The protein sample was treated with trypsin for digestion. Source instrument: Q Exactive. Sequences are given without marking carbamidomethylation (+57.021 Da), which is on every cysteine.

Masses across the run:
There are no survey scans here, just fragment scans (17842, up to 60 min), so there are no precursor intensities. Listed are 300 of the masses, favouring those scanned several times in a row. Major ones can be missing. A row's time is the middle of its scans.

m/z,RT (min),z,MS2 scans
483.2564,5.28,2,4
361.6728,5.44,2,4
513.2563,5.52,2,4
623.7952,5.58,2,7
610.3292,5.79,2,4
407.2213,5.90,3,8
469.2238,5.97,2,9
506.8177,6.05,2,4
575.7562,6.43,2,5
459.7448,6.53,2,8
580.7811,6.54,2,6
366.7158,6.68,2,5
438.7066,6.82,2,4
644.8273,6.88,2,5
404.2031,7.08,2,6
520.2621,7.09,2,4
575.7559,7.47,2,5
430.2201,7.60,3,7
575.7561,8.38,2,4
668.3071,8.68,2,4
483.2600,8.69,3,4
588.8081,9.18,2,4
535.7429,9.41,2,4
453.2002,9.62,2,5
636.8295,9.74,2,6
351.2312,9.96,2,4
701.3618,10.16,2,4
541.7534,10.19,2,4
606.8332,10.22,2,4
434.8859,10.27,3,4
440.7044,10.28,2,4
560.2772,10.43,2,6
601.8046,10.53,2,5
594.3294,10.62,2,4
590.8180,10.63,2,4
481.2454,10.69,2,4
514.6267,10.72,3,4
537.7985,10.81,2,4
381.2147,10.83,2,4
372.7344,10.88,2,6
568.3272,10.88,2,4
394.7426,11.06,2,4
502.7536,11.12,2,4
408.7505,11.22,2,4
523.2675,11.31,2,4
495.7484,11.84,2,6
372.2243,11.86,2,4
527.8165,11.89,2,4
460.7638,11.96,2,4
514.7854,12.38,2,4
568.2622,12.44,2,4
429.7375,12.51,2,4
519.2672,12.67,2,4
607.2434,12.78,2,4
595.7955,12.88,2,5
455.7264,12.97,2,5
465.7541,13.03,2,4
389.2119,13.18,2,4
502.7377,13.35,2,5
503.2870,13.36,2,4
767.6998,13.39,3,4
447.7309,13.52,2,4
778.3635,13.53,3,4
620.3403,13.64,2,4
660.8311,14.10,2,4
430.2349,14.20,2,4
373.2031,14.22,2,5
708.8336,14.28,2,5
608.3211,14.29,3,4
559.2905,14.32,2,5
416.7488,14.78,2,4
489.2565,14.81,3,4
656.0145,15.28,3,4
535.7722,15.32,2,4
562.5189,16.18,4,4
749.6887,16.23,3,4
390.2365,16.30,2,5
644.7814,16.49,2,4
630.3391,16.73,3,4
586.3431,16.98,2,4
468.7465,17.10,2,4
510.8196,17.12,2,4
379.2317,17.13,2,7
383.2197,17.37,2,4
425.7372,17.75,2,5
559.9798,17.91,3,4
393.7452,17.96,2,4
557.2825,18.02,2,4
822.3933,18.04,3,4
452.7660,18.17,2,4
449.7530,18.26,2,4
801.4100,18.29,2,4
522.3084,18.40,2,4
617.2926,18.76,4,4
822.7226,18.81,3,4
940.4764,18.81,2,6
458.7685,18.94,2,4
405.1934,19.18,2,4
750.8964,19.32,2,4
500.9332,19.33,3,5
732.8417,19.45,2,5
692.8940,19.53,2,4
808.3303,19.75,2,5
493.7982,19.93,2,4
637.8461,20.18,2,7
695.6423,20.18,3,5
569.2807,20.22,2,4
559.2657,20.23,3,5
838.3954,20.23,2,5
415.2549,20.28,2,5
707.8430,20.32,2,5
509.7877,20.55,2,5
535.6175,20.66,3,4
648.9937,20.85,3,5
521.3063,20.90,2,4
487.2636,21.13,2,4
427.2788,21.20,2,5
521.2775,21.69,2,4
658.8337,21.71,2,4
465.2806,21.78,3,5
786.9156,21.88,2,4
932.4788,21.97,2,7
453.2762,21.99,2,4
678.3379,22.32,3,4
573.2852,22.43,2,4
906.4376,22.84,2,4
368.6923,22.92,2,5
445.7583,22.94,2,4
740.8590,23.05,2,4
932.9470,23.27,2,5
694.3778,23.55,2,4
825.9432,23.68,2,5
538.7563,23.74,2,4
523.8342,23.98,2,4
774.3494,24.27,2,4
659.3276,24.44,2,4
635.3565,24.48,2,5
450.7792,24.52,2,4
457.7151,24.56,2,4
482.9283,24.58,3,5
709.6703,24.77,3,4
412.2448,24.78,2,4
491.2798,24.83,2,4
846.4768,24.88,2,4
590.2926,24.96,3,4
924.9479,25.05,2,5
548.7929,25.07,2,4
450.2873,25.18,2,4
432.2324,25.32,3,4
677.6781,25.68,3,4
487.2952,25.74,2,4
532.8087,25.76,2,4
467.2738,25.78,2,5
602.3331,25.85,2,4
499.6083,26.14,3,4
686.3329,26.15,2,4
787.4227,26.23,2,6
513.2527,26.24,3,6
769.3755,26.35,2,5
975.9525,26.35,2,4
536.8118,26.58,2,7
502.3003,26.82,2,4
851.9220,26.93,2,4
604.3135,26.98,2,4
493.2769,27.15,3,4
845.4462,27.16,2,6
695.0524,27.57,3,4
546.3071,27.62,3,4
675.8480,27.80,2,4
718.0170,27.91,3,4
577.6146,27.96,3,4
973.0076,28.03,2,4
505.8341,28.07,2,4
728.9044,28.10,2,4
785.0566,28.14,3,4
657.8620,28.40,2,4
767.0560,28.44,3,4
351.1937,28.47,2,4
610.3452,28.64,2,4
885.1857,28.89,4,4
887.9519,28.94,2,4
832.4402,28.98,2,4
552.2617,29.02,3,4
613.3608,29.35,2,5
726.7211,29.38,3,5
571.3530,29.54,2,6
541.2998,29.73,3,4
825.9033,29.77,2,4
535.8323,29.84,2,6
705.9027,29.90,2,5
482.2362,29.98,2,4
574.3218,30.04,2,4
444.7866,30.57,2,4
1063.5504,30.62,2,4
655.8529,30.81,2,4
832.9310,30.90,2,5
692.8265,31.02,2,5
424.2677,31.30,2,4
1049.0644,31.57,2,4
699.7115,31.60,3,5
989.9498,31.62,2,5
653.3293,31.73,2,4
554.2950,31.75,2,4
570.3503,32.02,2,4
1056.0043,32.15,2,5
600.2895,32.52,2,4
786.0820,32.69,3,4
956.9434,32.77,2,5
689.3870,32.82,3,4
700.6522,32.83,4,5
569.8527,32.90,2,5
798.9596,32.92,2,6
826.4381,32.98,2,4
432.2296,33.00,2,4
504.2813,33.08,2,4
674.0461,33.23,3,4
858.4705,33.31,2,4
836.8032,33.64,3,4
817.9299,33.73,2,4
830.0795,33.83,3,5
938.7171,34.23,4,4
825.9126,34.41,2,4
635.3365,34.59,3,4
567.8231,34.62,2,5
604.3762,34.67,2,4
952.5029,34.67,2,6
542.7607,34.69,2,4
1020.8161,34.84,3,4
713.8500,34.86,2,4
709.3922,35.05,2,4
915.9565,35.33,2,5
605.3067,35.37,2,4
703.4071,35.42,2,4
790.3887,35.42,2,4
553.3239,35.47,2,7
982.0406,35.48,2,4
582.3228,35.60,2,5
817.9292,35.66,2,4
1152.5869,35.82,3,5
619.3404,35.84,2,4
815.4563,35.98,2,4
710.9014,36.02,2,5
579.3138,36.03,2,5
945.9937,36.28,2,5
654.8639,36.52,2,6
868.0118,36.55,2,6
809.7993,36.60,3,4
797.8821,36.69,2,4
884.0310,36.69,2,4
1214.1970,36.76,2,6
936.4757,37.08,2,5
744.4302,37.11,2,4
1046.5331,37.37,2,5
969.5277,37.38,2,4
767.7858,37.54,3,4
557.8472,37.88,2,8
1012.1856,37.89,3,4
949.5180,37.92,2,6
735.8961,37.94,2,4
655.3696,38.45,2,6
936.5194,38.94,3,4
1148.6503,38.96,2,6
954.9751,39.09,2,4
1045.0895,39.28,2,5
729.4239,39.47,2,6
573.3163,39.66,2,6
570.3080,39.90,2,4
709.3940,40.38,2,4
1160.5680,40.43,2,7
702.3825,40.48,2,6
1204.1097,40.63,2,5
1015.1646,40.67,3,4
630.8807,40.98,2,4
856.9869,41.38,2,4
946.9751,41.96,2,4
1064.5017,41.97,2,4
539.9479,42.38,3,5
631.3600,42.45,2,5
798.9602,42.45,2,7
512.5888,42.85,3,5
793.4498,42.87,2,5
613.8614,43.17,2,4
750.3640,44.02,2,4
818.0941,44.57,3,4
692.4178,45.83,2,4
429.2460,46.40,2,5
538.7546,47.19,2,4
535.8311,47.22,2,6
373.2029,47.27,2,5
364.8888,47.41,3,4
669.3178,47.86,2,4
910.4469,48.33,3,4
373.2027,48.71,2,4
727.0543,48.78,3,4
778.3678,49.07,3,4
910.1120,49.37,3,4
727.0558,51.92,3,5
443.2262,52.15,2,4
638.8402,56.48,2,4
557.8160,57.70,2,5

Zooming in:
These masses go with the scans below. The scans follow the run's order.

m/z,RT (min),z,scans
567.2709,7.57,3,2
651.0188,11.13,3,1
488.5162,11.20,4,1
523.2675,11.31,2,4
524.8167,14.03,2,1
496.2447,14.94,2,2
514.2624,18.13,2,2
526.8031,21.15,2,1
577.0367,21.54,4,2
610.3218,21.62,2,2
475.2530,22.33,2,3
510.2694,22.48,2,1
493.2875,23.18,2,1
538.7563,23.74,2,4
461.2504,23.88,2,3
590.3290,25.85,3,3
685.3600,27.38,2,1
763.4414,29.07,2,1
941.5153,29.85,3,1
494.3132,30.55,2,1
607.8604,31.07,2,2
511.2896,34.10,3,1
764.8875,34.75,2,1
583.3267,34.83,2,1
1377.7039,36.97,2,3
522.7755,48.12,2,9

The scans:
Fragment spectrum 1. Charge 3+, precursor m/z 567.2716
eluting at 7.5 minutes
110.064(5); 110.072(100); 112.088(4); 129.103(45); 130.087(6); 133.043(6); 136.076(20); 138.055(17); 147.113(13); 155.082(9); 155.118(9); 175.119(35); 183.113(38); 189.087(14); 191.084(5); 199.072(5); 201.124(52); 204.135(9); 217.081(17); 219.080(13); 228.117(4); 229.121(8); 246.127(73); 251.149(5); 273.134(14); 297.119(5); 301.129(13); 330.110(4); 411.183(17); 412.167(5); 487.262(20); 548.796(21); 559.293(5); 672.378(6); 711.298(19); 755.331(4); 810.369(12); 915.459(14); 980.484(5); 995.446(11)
Possible peptides: no confident match

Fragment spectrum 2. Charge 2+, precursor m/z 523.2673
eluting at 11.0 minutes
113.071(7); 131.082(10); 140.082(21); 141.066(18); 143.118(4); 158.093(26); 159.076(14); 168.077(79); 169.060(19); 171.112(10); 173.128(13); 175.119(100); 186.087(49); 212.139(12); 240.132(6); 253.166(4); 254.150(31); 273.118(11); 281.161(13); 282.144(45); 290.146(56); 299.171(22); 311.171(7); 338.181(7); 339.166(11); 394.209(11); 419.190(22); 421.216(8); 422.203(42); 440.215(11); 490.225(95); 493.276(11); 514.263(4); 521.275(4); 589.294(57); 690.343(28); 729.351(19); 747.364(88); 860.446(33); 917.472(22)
Possible peptides:
* QGLGTVAQ(deam)DR - 0.99
What each peak is: y1 (175.119); y4 (490.225); y7 (747.364); b2-H2O (168.077); y5 (589.294); y2 (290.146); b2 (186.087); b3-NH3 (282.144); y8 (860.446); y6 (690.343); a2 (158.093); b3 (299.171); y9 (917.472); y3 (419.190); y7-H2O (729.351); b2-NH3 (169.060); int(GT-H2O) (141.066); int(GT) (159.076); b3-H2O (281.161); y2-NH3 (273.118); b4-NH3 (339.166); b5-NH3 (440.215); int(GT-CO) (131.082); int(GL) (171.112); b4-H2O (338.181); int(GL-CO) (143.118); p-H2O++ (514.263)

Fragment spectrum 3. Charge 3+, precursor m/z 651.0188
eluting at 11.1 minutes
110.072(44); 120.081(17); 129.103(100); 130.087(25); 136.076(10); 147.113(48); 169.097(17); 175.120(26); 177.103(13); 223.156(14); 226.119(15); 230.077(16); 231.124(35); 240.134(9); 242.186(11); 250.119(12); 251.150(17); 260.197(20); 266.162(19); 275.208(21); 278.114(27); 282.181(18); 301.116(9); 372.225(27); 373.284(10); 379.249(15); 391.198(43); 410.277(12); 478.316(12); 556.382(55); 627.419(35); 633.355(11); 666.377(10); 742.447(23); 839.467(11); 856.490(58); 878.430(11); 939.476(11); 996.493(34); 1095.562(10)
Possible peptides:
* KHIVGMTGDGVNDAPALKK - 0.99
What each peak is: y1-H2O (129.103); y8 (856.490); y5 (556.382); y1 (147.113); immonium H (110.072); y6 (627.419); b10 (996.493); y1-NH3 (130.087); y7 (742.447); y2 (275.208); b2 (266.162); int(PAL) (282.181); int(AP) (169.097); int(HI) (251.150); int(ND) (230.077); b3 (379.249); int(HI-CO) (223.156); int(PALK) (410.277); b4 (478.316); y8-NH3 (839.467); b9 (939.476); int(LK) (242.186); b6 (666.377); b11 (1095.562); int(NDA) (301.116); int(APA) (240.134)

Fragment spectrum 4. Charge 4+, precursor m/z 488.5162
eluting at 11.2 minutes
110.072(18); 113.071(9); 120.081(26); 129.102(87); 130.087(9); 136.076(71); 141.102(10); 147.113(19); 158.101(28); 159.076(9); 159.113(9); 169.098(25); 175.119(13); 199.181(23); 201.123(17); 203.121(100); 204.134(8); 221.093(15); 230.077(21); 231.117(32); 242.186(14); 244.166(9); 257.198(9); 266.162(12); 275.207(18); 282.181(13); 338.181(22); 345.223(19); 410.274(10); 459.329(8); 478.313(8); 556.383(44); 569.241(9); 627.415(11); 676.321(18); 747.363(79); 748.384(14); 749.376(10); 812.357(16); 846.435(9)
The same neutral mass as scan 3, in a different charge state and at about the same time. The peaks in common include that scan's b2, b4, y1, y2, y5 and y6.
Possible peptides:
* KHIVGMTGDGVNDAPALKK - 0.90
What each peak is: y1-H2O (129.102); y5 (556.383); y1 (147.113); y2 (275.207); immonium H (110.072); b2 (266.162); y6 (627.415); y2-H2O (257.198); y1-NH3 (130.087); b4 (478.313); y4 (459.329)

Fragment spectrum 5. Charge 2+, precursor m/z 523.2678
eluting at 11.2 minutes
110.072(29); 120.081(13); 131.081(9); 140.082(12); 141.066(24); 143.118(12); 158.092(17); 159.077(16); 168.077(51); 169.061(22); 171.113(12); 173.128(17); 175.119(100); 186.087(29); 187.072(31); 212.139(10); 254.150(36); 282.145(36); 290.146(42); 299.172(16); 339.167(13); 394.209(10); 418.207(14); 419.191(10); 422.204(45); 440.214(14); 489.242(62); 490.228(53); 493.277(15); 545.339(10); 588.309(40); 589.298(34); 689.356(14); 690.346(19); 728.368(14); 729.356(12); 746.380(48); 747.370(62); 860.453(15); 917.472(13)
Same precursor as scan 2 and at about the same time. Shared peaks include scan 2's y2, y3, y4, y5, y6, y7, y8 and y9.
Possible peptides:
* QGLGTVAQ(deam)DR - 0.95
What each peak is: y1 (175.119); y7 (747.370); y4 (490.228); b2-H2O (168.077); y2 (290.146); b3-NH3 (282.145); y5 (589.298); b2 (186.087); int(GT-H2O) (141.066); b2-NH3 (169.061); y6 (690.346); a2 (158.092); int(GT) (159.077); b3 (299.172); y8 (860.453); b5-NH3 (440.214); b4-NH3 (339.167); y9 (917.472); int(GL) (171.113); int(GL-CO) (143.118); y7-H2O (729.356); y3 (419.191); int(GT-CO) (131.081)

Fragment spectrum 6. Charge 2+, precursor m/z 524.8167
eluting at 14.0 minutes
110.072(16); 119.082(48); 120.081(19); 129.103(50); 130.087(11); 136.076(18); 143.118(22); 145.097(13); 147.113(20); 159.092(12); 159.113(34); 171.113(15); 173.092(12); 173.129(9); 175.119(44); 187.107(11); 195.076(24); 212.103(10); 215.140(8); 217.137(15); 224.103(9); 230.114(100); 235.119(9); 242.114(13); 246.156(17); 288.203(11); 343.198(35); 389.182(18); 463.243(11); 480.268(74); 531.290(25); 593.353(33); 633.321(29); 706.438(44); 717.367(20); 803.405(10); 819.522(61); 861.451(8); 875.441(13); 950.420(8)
Possible peptides:
* TQLLLPHAR - 0.99
What each peak is: b2 (230.114); y4 (480.268); y7 (819.522); y6 (706.438); y1 (175.119); b3 (343.198); y5 (593.353); y2 (246.156); immonium H (110.072); y4-NH3 (463.243); b2-H2O (212.103); int(PH) (235.119)

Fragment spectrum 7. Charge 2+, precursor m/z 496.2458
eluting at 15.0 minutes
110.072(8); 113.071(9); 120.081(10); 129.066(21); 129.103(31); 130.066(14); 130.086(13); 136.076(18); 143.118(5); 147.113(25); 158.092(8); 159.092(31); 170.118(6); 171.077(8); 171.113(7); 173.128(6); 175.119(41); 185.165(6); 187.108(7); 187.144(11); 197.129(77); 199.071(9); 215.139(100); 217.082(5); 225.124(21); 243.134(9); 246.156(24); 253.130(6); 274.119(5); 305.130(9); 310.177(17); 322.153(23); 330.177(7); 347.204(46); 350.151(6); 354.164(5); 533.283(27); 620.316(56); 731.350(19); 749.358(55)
Possible peptides:
* EIESWTAR - 0.99
What each peak is: a2 (215.139); y5 (620.316); y6 (749.358); y3 (347.204); y1 (175.119); immonium W (159.092); y4 (533.283); y2 (246.156); b2-H2O (225.124); y6-H2O (731.350); b2 (243.134); int(ES-H2O) (199.071); y1-NH3 (158.092); y3-NH3 (330.177); int(SW) (274.119); b3-H2O (354.164); int(ES) (217.082)

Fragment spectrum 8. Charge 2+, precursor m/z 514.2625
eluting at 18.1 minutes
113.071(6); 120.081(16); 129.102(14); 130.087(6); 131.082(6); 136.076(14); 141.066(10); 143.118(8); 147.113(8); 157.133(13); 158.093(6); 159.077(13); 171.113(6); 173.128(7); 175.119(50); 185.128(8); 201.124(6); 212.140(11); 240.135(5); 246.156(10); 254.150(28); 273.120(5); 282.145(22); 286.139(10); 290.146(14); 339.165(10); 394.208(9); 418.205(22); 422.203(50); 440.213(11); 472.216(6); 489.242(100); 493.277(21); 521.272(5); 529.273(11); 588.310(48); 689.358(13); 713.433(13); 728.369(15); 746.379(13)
Possible peptides:
* (pyro)-QGLGTVAQDR - 0.99
What each peak is: y4 (489.242); y1 (175.119); b5-H2O (422.203); y5 (588.310); a3 (254.150); y3 (418.205); b3 (282.145); y7-H2O (728.369); y2 (290.146); int(GT) (159.077); y6 (689.358); y7 (746.379); b5 (440.213); a2 (141.066); b4 (339.165); int(GL-CO) (143.118); int(TV-CO) (173.128); int(GL) (171.113); int(GT-CO) (131.082); y1-NH3 (158.093); y4-NH3 (472.216); int(TV) (201.124); y2-NH3 (273.120); b6-H2O (521.272)

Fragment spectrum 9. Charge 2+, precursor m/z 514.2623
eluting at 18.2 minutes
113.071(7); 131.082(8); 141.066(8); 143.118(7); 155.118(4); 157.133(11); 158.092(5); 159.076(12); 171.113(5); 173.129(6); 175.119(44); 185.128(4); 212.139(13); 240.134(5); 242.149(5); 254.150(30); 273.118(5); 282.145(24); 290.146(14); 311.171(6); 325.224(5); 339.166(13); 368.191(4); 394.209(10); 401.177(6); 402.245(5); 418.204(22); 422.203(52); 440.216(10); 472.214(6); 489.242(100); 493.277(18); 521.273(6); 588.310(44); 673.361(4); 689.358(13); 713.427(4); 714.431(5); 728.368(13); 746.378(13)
The same precursor as scan 8 and at about the same time. Shared peaks include scan 8's b5, y1, y2, y3, y4, y5, y6 and y7.
Possible peptides:
* (pyro)-QGLGTVAQDR - 0.99
What each peak is: y4 (489.242); b5-H2O (422.203); y1 (175.119); y5 (588.310); a3 (254.150); b3 (282.145); y3 (418.204); y2 (290.146); y6 (689.358); b4 (339.166); y7 (746.378); y7-H2O (728.368); int(GT) (159.076); b5 (440.216); int(GT-CO) (131.082); a2 (141.066); int(GL-CO) (143.118); b6-H2O (521.273); y4-NH3 (472.214); a4 (311.171); y3-NH3 (401.177); y1-NH3 (158.092); int(GL) (171.113); y2-NH3 (273.118)

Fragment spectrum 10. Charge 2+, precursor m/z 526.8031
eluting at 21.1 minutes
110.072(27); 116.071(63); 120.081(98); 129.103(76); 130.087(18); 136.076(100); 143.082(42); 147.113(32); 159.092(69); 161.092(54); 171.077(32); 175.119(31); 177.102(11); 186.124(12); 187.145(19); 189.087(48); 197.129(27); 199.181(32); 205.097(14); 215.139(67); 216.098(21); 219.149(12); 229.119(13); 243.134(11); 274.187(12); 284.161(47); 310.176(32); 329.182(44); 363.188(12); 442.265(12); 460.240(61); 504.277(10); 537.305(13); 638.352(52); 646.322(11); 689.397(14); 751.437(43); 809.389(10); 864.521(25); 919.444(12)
Possible peptides:
* STLITNLYK - 0.99
What each peak is: immonium Y (136.076); y1-H2O (129.103); a2 (161.092); y5 (638.352); b2 (189.087); b3-H2O (284.161); int(ITN) (329.182); y6 (751.437); y2 (310.176); y1 (147.113); b2-H2O (171.077); y7 (864.521); y1-NH3 (130.087); y4 (537.305); int(LITN) (442.265)

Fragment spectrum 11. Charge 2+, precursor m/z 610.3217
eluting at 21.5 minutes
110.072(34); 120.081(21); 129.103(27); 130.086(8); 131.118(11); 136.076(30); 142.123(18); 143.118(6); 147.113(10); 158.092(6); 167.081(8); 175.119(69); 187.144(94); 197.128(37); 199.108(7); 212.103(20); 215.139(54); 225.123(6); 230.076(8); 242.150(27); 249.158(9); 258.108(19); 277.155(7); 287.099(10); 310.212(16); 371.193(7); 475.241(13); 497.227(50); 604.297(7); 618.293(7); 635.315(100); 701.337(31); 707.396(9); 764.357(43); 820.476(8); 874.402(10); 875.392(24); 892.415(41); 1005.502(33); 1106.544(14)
Possible peptides:
* ITIQEPTFDR - 0.98
What each peak is: y5 (635.315); a2 (187.144); y1 (175.119); b2 (215.139); y6 (764.357); y7 (892.415); b2-H2O (197.128); y8 (1005.502); int(IQ) (242.150); y7-NH3 (875.392); immonium F (120.081); int(QE) (258.108); b3-H2O (310.212); y9 (1106.544); y7-H2O (874.402); y5-NH3 (618.293); int(PT) (199.108); int(IQE) (371.193); y1-NH3 (158.092)

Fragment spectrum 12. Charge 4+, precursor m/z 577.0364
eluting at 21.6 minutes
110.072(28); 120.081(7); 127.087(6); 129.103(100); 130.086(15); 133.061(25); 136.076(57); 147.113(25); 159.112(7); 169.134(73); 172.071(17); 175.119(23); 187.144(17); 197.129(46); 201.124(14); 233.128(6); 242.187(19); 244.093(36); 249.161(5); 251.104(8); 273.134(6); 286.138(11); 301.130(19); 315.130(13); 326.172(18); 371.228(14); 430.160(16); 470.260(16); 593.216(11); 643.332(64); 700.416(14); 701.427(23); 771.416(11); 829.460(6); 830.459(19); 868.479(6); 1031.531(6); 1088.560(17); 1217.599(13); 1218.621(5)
Possible peptides:
* DQADYISVPVEGPYKPAHYR - 0.99
What each peak is: y5 (643.332); immonium Y (136.076); b2 (244.093); immonium H (110.072); y1 (175.119); int(PVE) (326.172); y9 (1088.560); b4 (430.160); b3 (315.130); y10 (1217.599); b5 (593.216); y6 (771.416); int(VEG) (286.138); y8 (1031.531)

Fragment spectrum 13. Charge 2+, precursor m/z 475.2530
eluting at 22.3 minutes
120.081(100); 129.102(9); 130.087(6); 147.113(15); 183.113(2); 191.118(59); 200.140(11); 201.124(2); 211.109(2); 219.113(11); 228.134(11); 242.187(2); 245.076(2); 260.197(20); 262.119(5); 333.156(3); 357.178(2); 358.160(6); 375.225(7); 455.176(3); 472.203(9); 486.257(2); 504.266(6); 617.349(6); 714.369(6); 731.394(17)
Possible peptides:
* AFNLEDIK - 0.99
What each peak is: immonium F (120.081); a2 (191.118); y2 (260.197); y6 (731.394); y1 (147.113); b2 (219.113); int(NL) (228.134); int(NL-CO) (200.140); y1-H2O (129.102); int(NLED) (472.203); y3 (375.225); y5 (617.349); int(LED) (358.160); y4 (504.266); y6-NH3 (714.369); y1-NH3 (130.087); int(FN) (262.119); b3 (333.156); y4-H2O (486.257); y2-H2O (242.187); int(NLE) (357.178); int(ED) (245.076)

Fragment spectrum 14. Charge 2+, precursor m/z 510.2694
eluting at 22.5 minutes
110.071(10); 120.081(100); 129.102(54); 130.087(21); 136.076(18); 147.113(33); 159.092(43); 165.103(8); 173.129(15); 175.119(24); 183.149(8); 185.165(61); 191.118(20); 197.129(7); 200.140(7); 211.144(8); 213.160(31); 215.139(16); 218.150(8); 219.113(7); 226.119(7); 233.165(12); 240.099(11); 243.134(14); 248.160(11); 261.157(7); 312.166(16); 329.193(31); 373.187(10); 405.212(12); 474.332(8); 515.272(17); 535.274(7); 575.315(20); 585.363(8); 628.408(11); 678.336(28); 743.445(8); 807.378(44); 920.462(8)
Possible peptides:
* VLEYWPGR - 0.99
What each peak is: a2 (185.165); y6 (807.378); immonium W (159.092); b2 (213.160); y3 (329.193); y5 (678.336); y1 (175.119); immonium Y (136.076); y4 (515.272); int(LE-CO) (215.139); y3-NH3 (312.166); int(LE) (243.134); y7 (920.462)

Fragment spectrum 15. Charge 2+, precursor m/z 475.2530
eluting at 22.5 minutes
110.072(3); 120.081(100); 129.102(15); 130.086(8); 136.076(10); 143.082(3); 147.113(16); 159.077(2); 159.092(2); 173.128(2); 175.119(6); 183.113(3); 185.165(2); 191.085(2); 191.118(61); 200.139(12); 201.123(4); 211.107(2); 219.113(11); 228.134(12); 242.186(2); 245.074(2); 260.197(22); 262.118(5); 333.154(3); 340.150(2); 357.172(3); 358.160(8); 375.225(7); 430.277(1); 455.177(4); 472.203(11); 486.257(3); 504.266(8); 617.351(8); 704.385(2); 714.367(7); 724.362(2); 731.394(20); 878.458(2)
The same precursor as scan 13 and at about the same time. Shared peaks include that scan's b2, b3, y1, y2, y3, y4, y5 and y6.
Possible peptides:
* AFNLEDIK - 0.99
What each peak is: immonium F (120.081); a2 (191.118); y2 (260.197); y6 (731.394); y1 (147.113); y1-H2O (129.102); int(NL-CO) (200.139); int(NL) (228.134); b2 (219.113); int(NLED) (472.203); int(LED) (358.160); y1-NH3 (130.086); y5 (617.351); y4 (504.266); y3 (375.225); y6-NH3 (714.367); int(FN) (262.118); y4-H2O (486.257); b3 (333.154); y2-H2O (242.186); int(LED-H2O) (340.150); y7 (878.458)

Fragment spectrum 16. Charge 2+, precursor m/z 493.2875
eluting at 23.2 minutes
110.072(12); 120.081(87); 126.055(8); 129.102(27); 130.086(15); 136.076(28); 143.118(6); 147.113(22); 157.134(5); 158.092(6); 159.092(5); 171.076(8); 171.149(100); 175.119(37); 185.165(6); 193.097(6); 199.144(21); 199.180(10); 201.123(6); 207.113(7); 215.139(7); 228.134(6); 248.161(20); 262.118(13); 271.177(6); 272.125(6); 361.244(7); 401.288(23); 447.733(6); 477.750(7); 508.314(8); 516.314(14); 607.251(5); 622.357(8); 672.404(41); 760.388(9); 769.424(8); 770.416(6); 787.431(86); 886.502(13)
Possible peptides:
* VVDGVDLLR - 0.99
What each peak is: a2 (171.149); y7 (787.431); y6 (672.404); y1 (175.119); y3 (401.288); b2 (199.144); y4 (516.314); y8 (886.502); y7-H2O (769.424); int(VDG) (272.125); y1-NH3 (158.092); y2-NH3 (271.177)

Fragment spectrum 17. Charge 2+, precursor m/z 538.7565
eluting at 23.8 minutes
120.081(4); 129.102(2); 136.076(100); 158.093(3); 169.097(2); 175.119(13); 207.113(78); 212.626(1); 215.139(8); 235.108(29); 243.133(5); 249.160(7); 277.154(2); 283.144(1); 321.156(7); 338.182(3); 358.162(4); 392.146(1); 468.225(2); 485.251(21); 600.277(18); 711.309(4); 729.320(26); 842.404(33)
Possible peptides:
* AYLEDFYR - 0.99
What each peak is: immonium Y (136.076); a2 (207.113); y6 (842.404); b2 (235.108); y5 (729.320); y3 (485.251); y4 (600.277); y1 (175.119); int(LE-CO) (215.139); int(YL-CO) (249.160); y2-NH3 (321.156); int(LE) (243.133); y5-H2O (711.309); immonium F (120.081); int(LED) (358.162); y2 (338.182); y1-NH3 (158.093); y3-NH3 (468.225); int(YL) (277.154); int(EDF) (392.146)

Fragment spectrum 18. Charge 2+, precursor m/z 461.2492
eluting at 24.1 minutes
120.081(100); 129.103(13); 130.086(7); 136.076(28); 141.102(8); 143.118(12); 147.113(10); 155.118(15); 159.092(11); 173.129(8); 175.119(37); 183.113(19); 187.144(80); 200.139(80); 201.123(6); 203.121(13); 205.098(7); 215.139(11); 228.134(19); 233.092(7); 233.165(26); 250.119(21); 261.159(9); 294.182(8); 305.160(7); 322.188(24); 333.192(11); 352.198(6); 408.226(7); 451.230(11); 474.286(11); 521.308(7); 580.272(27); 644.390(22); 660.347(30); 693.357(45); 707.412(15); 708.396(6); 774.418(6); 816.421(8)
Possible peptides:
* NLLEEFR picked at isotope +1 - 0.99
What each peak is: immonium F (120.081); a2 (200.139); y5 (693.357); y1 (175.119); y4 (580.272); y2 (322.188); b2 (228.134); y3 (451.230); y2-NH3 (305.160)

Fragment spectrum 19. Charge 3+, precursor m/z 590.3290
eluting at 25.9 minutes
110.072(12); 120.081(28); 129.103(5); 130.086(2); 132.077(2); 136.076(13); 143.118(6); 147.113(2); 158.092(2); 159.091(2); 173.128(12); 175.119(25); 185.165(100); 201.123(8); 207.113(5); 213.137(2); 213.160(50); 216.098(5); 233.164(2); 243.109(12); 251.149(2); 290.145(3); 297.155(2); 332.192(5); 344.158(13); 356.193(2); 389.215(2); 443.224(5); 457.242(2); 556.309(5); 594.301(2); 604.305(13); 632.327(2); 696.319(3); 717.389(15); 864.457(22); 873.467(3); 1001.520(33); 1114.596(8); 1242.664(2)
Possible peptides:
* VLVTNQLHFLSQVDR - 0.99
What each peak is: a2 (185.165); b2 (213.160); y8 (1001.520); immonium F (120.081); y1 (175.119); y7 (864.457); y6 (717.389); int(TNQ) (344.158); y5 (604.305); int(NQ) (243.109); immonium H (110.072); int(VT-CO) (173.128); y9 (1114.596); int(VT) (201.123); int(VTNQ) (443.224); int(TN) (216.098); y2 (290.145); int(TNQL) (457.242); int(NQL) (356.193); y10 (1242.664); y3 (389.215); int(LH) (251.149); y1-NH3 (158.092)

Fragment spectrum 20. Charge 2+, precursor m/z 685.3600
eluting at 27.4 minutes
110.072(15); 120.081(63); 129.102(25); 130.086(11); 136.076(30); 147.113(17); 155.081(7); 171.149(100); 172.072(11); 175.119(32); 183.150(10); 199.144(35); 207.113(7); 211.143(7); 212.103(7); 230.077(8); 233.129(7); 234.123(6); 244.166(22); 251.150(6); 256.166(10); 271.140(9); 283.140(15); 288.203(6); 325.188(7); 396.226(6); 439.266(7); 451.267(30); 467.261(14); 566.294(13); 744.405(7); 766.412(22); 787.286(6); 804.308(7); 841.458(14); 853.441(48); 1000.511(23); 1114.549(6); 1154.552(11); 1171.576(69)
Possible peptides:
* VVGNFSSLDYLR - 0.99
What each peak is: a2 (171.149); y10 (1171.576); immonium F (120.081); y7 (853.441); b2 (199.144); y1 (175.119); y3 (451.267); immonium Y (136.076); y8 (1000.511); y6 (766.412); y4 (566.294); int(GN) (172.072); y10-NH3 (1154.552); b3 (256.166); int(VGN) (271.140); y9 (1114.549); y2 (288.203)

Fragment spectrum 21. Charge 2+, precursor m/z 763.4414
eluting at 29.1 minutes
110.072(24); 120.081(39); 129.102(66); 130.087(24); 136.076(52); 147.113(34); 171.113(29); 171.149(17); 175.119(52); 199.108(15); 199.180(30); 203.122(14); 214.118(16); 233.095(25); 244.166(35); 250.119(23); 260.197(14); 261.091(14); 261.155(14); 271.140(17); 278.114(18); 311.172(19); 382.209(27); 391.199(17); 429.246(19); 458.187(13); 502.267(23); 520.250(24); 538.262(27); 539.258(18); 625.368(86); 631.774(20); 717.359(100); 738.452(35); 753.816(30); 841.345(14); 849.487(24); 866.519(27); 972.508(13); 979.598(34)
Possible peptides:
* LGVNYLQLPVNAPK - 0.99
What each peak is: y6 (625.368); y1-H2O (129.102); immonium Y (136.076); y7 (738.452); y2 (244.166); y1 (147.113); y9 (979.598); b2 (171.113); int(PVNA) (382.209); y1-NH3 (130.087); y8-NH3 (849.487); int(PVN) (311.172); y4 (429.246); int(NYL) (391.199); int(GVN) (271.140)

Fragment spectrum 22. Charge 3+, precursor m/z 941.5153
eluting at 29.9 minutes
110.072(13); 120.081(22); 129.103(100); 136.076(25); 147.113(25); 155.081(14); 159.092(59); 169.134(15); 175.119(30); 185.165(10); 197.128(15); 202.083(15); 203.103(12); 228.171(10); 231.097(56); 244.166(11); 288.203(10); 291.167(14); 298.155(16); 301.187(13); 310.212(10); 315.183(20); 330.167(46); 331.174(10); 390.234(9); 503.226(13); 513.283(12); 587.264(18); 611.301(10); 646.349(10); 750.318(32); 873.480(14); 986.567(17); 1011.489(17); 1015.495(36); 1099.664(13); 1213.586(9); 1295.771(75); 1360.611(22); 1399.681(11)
Possible peptides: unknown

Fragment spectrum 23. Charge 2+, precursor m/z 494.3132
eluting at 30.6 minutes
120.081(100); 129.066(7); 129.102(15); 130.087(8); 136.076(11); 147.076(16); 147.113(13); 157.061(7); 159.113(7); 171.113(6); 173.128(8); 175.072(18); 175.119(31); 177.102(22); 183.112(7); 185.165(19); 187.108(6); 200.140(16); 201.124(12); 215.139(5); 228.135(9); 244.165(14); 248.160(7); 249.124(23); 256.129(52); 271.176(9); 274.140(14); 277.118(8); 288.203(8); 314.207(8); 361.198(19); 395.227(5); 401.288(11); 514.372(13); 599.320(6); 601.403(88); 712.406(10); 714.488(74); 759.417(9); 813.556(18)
Possible peptides:
* SSVISLILR - 0.99
What each peak is: y5 (601.403); y6 (714.488); b3-H2O (256.129); y1 (175.119); b2 (175.072); y7 (813.556); a2 (147.076); b3 (274.140); y4 (514.372); int(IS) (201.124); y3 (401.288); y2-NH3 (271.176); y2 (288.203); int(IS-CO) (173.128); int(ISL) (314.207); int(SV-CO) (159.113); b2-H2O (157.061); int(IS-H2O) (183.112); int(SV) (187.108)

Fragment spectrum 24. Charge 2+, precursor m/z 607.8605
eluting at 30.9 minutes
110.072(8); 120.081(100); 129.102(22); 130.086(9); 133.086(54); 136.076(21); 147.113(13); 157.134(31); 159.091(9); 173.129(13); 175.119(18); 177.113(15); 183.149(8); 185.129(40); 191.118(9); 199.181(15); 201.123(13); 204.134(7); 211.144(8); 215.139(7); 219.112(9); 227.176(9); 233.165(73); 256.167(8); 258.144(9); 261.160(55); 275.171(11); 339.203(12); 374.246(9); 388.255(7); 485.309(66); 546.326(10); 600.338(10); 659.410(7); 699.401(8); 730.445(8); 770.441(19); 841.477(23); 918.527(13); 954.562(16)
Possible peptides:
* FLLAAVDPLQK - 0.99
What each peak is: immonium F (120.081); a2 (233.165); y4 (485.309); b2 (261.160); int(LA) (185.129); int(LA-CO) (157.134); y8 (841.477); y1-H2O (129.102); y7 (770.441); y9 (954.562); int(LL-CO) (199.181); y1 (147.113); int(PLQ) (339.203); y2 (275.171); y5 (600.338); int(LL) (227.176); y2-NH3 (258.144); y1-NH3 (130.086); b3 (374.246); int(PL-CO) (183.149); y6 (699.401); int(PL) (211.144); int(LAA) (256.167); y3 (388.255)

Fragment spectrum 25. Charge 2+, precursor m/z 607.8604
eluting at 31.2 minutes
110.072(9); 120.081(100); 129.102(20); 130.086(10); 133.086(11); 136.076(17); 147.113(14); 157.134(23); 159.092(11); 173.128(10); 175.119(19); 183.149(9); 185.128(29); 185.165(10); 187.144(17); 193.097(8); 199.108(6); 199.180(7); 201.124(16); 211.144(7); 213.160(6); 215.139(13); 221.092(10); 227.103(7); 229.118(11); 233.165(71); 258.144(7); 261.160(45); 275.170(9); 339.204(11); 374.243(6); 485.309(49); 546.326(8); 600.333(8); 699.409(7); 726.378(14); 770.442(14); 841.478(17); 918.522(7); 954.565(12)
The same precursor as scan 24 and at about the same time. The peaks in common include scan 24's y1, y2, y4, y5, y6, y7, y8 and y9.
Possible peptides:
* FLLAAVDPLQK - 0.99
What each peak is: immonium F (120.081); a2 (233.165); y4 (485.309); b2 (261.160); int(LA) (185.128); int(LA-CO) (157.134); y1-H2O (129.102); y8 (841.478); y1 (147.113); y7 (770.442); y9 (954.565); int(PLQ) (339.204); y1-NH3 (130.086); int(PL-CO) (183.149); y2 (275.170); y5 (600.333); int(PL) (211.144); y6 (699.409); y2-NH3 (258.144); b3 (374.243)

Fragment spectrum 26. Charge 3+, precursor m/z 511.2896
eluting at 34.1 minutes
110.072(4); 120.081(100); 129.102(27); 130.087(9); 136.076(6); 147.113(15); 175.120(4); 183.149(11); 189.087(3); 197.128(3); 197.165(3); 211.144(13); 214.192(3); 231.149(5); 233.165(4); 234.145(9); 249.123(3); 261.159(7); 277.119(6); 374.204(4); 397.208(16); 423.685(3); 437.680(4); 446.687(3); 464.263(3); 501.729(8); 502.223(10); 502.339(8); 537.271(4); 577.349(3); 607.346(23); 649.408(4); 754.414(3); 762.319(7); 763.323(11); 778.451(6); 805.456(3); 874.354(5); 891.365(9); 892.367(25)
Possible peptides:
* KIFLFEFPIYSK - 0.99
What each peak is: immonium F (120.081); y1-H2O (129.102); y5 (607.346); y3 (397.208); y1 (147.113); int(PI) (211.144); int(PI-CO) (183.149); y1-NH3 (130.087); y2 (234.145); b4 (502.339); int(IF) (261.159); int(FE) (277.119); b6 (778.451); immonium Y (136.076); int(IF-CO) (233.165); b5 (649.408); int(FLFE) (537.271); int(FE-CO) (249.123); a2 (214.192); y6 (754.414)

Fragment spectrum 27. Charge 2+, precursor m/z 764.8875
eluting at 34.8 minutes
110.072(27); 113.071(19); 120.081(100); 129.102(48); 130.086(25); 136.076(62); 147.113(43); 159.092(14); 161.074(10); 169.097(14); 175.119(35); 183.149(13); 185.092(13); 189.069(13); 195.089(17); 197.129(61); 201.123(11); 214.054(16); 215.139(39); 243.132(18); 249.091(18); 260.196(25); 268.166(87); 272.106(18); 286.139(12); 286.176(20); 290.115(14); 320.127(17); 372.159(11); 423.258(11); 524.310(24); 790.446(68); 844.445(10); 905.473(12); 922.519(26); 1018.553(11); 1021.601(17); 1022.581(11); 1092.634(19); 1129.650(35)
Possible peptides: unidentified

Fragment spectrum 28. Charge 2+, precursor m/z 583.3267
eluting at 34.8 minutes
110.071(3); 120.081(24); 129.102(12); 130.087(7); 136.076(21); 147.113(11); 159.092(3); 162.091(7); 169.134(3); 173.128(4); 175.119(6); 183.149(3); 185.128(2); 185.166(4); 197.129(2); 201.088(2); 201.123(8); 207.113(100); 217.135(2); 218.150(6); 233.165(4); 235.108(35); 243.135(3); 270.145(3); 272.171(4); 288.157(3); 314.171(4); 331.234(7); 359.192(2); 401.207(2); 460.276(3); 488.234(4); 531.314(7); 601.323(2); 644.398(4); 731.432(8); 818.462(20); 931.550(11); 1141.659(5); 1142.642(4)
Possible peptides:
* SFLSSLAELAK - 0.99
What each peak is: a2 (207.113); b2 (235.108); immonium F (120.081); y8 (818.462); y1-H2O (129.102); y9 (931.550); y1 (147.113); y2-NH3 (201.123); y7 (731.432); y3 (331.234); y1-NH3 (130.087); y5 (531.314); y2 (218.150); int(LAE) (314.171); y6 (644.398); y4 (460.276); int(EL) (243.135); int(LSS-H2O) (270.145); int(LSS) (288.157); int(LA) (185.128); int(AE) (201.088); int(SSLA) (359.192)

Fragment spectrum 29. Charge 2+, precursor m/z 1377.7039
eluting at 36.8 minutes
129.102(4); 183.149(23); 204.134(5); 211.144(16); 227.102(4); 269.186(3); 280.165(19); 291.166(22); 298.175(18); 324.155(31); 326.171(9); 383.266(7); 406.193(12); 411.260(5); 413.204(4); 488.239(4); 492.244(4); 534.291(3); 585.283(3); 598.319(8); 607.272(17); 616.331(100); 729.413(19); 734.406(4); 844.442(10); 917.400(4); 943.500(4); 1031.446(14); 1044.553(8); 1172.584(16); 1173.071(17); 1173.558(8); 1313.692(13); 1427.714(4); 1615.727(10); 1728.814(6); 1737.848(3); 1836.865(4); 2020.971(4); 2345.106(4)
Possible peptides:
* LSPLPPEPADFYNPTATVDIPLDSGK - 0.98
What each peak is: y6 (616.331); int(PPE) (324.155); int(PL-CO) (183.149); y3 (291.166); b3-H2O (280.165); y7 (729.413); b3 (298.175); int(PPEPAD) (607.272); int(PL) (211.144); y13 (1313.692); y4 (406.193); y8 (844.442); int(DIP) (326.171); y10 (1044.553); y6-H2O (598.319); a4 (383.266); b4 (411.260); y2 (204.134); int(PLDS) (413.204); int(PE) (227.102); b7 (734.406); int(PPEPA) (492.244); y1-H2O (129.102); y9 (943.500); y19 (2020.971); int(PTATVD) (585.283); y16 (1737.848); int(PLPPE) (534.291)

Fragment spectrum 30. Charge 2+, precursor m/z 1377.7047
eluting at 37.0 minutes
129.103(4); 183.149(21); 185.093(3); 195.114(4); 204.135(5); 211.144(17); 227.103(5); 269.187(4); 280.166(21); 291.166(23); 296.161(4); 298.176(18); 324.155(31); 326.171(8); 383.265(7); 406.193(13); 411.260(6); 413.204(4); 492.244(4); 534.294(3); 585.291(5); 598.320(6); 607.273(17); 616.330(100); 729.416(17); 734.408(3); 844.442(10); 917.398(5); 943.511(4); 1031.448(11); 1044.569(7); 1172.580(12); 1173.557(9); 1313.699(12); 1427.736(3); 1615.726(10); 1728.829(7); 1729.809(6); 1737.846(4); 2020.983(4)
The same precursor as scan 29 and at about the same time. Shared peaks include scan 29's y4, y6, y7, y8, y9, y10, y13 and y19.
Possible peptides:
* LSPLPPEPADFYNPTATVDIPLDSGK - 0.90
What each peak is: y6 (616.330); int(PPE) (324.155); y3 (291.166); int(PL-CO) (183.149); b3-H2O (280.166); b3 (298.176); y7 (729.416); int(PPEPAD) (607.273); int(PL) (211.144); y4 (406.193); y13 (1313.699); y22++ (1172.580); y8 (844.442); int(DIP) (326.171); a4 (383.265); y10 (1044.569); y6-H2O (598.320); b4 (411.260); y2 (204.135); int(PE) (227.103); int(PTATVD) (585.291); int(PLDS) (413.204); y9 (943.511); y1-H2O (129.103); y19 (2020.983); int(PP) (195.114); int(PPEPA) (492.244); int(SP) (185.093); y14 (1427.736); int(PLPPE) (534.294); b7 (734.408)

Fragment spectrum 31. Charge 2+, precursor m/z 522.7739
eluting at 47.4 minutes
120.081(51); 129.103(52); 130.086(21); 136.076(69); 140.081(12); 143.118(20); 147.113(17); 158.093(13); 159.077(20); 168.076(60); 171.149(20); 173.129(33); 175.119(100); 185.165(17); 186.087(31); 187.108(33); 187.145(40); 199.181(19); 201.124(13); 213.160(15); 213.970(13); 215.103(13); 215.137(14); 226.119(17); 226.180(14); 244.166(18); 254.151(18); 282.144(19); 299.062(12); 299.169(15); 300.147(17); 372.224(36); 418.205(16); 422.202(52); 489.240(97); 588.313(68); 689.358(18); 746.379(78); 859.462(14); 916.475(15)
Relative to scan 2, this peptide measures about 0.99 Da lighter. Shared peaks include that scan's b2, b3 and y1. Shifted by that mass: scan 2's y3 to 418.205, y4 to 489.240, y5 to 588.313, y6 to 689.358, y7 to 746.379.
Possible peptides:
* QGLGTVAQDR - 0.99
What each peak is: y1 (175.119); y4 (489.240); y7 (746.379); y5 (588.313); b2-H2O (168.076); int(TV-CO) (173.129); b2 (186.087); int(GT) (159.077); b3-NH3 (282.144); y6 (689.358); y3 (418.205); y9 (916.475); b3 (299.169); y8 (859.462); int(TV) (201.124); a2 (158.093)

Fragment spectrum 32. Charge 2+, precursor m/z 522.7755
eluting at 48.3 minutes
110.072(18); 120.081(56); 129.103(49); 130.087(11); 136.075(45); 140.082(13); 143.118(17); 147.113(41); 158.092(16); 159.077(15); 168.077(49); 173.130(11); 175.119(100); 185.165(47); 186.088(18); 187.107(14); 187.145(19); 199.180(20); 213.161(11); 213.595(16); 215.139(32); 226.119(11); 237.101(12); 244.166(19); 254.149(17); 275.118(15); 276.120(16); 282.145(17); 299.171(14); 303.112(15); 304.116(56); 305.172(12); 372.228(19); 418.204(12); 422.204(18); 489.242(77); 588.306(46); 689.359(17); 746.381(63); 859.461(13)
Same precursor as scan 31. The peaks in common include scan 31's b3, y1, y3, y4, y5, y6, y7 and y8.
Possible peptides:
* QGLGTVAQDR - 0.99
What each peak is: y1 (175.119); y4 (489.242); y7 (746.381); b2-H2O (168.077); y5 (588.306); b2 (186.088); b3-NH3 (282.145); y6 (689.359); a2 (158.092); int(GT) (159.077); b3 (299.171); y8 (859.461); y3 (418.204)

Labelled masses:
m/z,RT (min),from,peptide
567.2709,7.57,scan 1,unlabelled
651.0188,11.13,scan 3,KHIVGMTGDGVNDAPALKK
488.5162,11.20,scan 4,KHIVGMTGDGVNDAPALKK
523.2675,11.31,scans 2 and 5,QGLGTVAQ(deam)DR
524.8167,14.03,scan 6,TQLLLPHAR
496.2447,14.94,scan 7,EIESWTAR
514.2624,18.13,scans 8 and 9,(pyro)-QGLGTVAQDR
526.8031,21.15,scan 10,STLITNLYK
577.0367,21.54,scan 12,DQADYISVPVEGPYKPAHYR
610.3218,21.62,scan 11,ITIQEPTFDR
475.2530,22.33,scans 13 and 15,AFNLEDIK
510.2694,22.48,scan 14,VLEYWPGR
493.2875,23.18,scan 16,VVDGVDLLR
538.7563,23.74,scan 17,AYLEDFYR
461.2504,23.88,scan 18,NLLEEFR picked at isotope +1
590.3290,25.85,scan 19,VLVTNQLHFLSQVDR
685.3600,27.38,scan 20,VVGNFSSLDYLR
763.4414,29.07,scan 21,LGVNYLQLPVNAPK
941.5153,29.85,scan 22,unlabelled
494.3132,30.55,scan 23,SSVISLILR
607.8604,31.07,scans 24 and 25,FLLAAVDPLQK
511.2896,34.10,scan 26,KIFLFEFPIYSK
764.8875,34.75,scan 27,unlabelled
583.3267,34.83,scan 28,SFLSSLAELAK
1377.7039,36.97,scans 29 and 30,LSPLPPEPADFYNPTATVDIPLDSGK
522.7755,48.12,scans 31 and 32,QGLGTVAQDR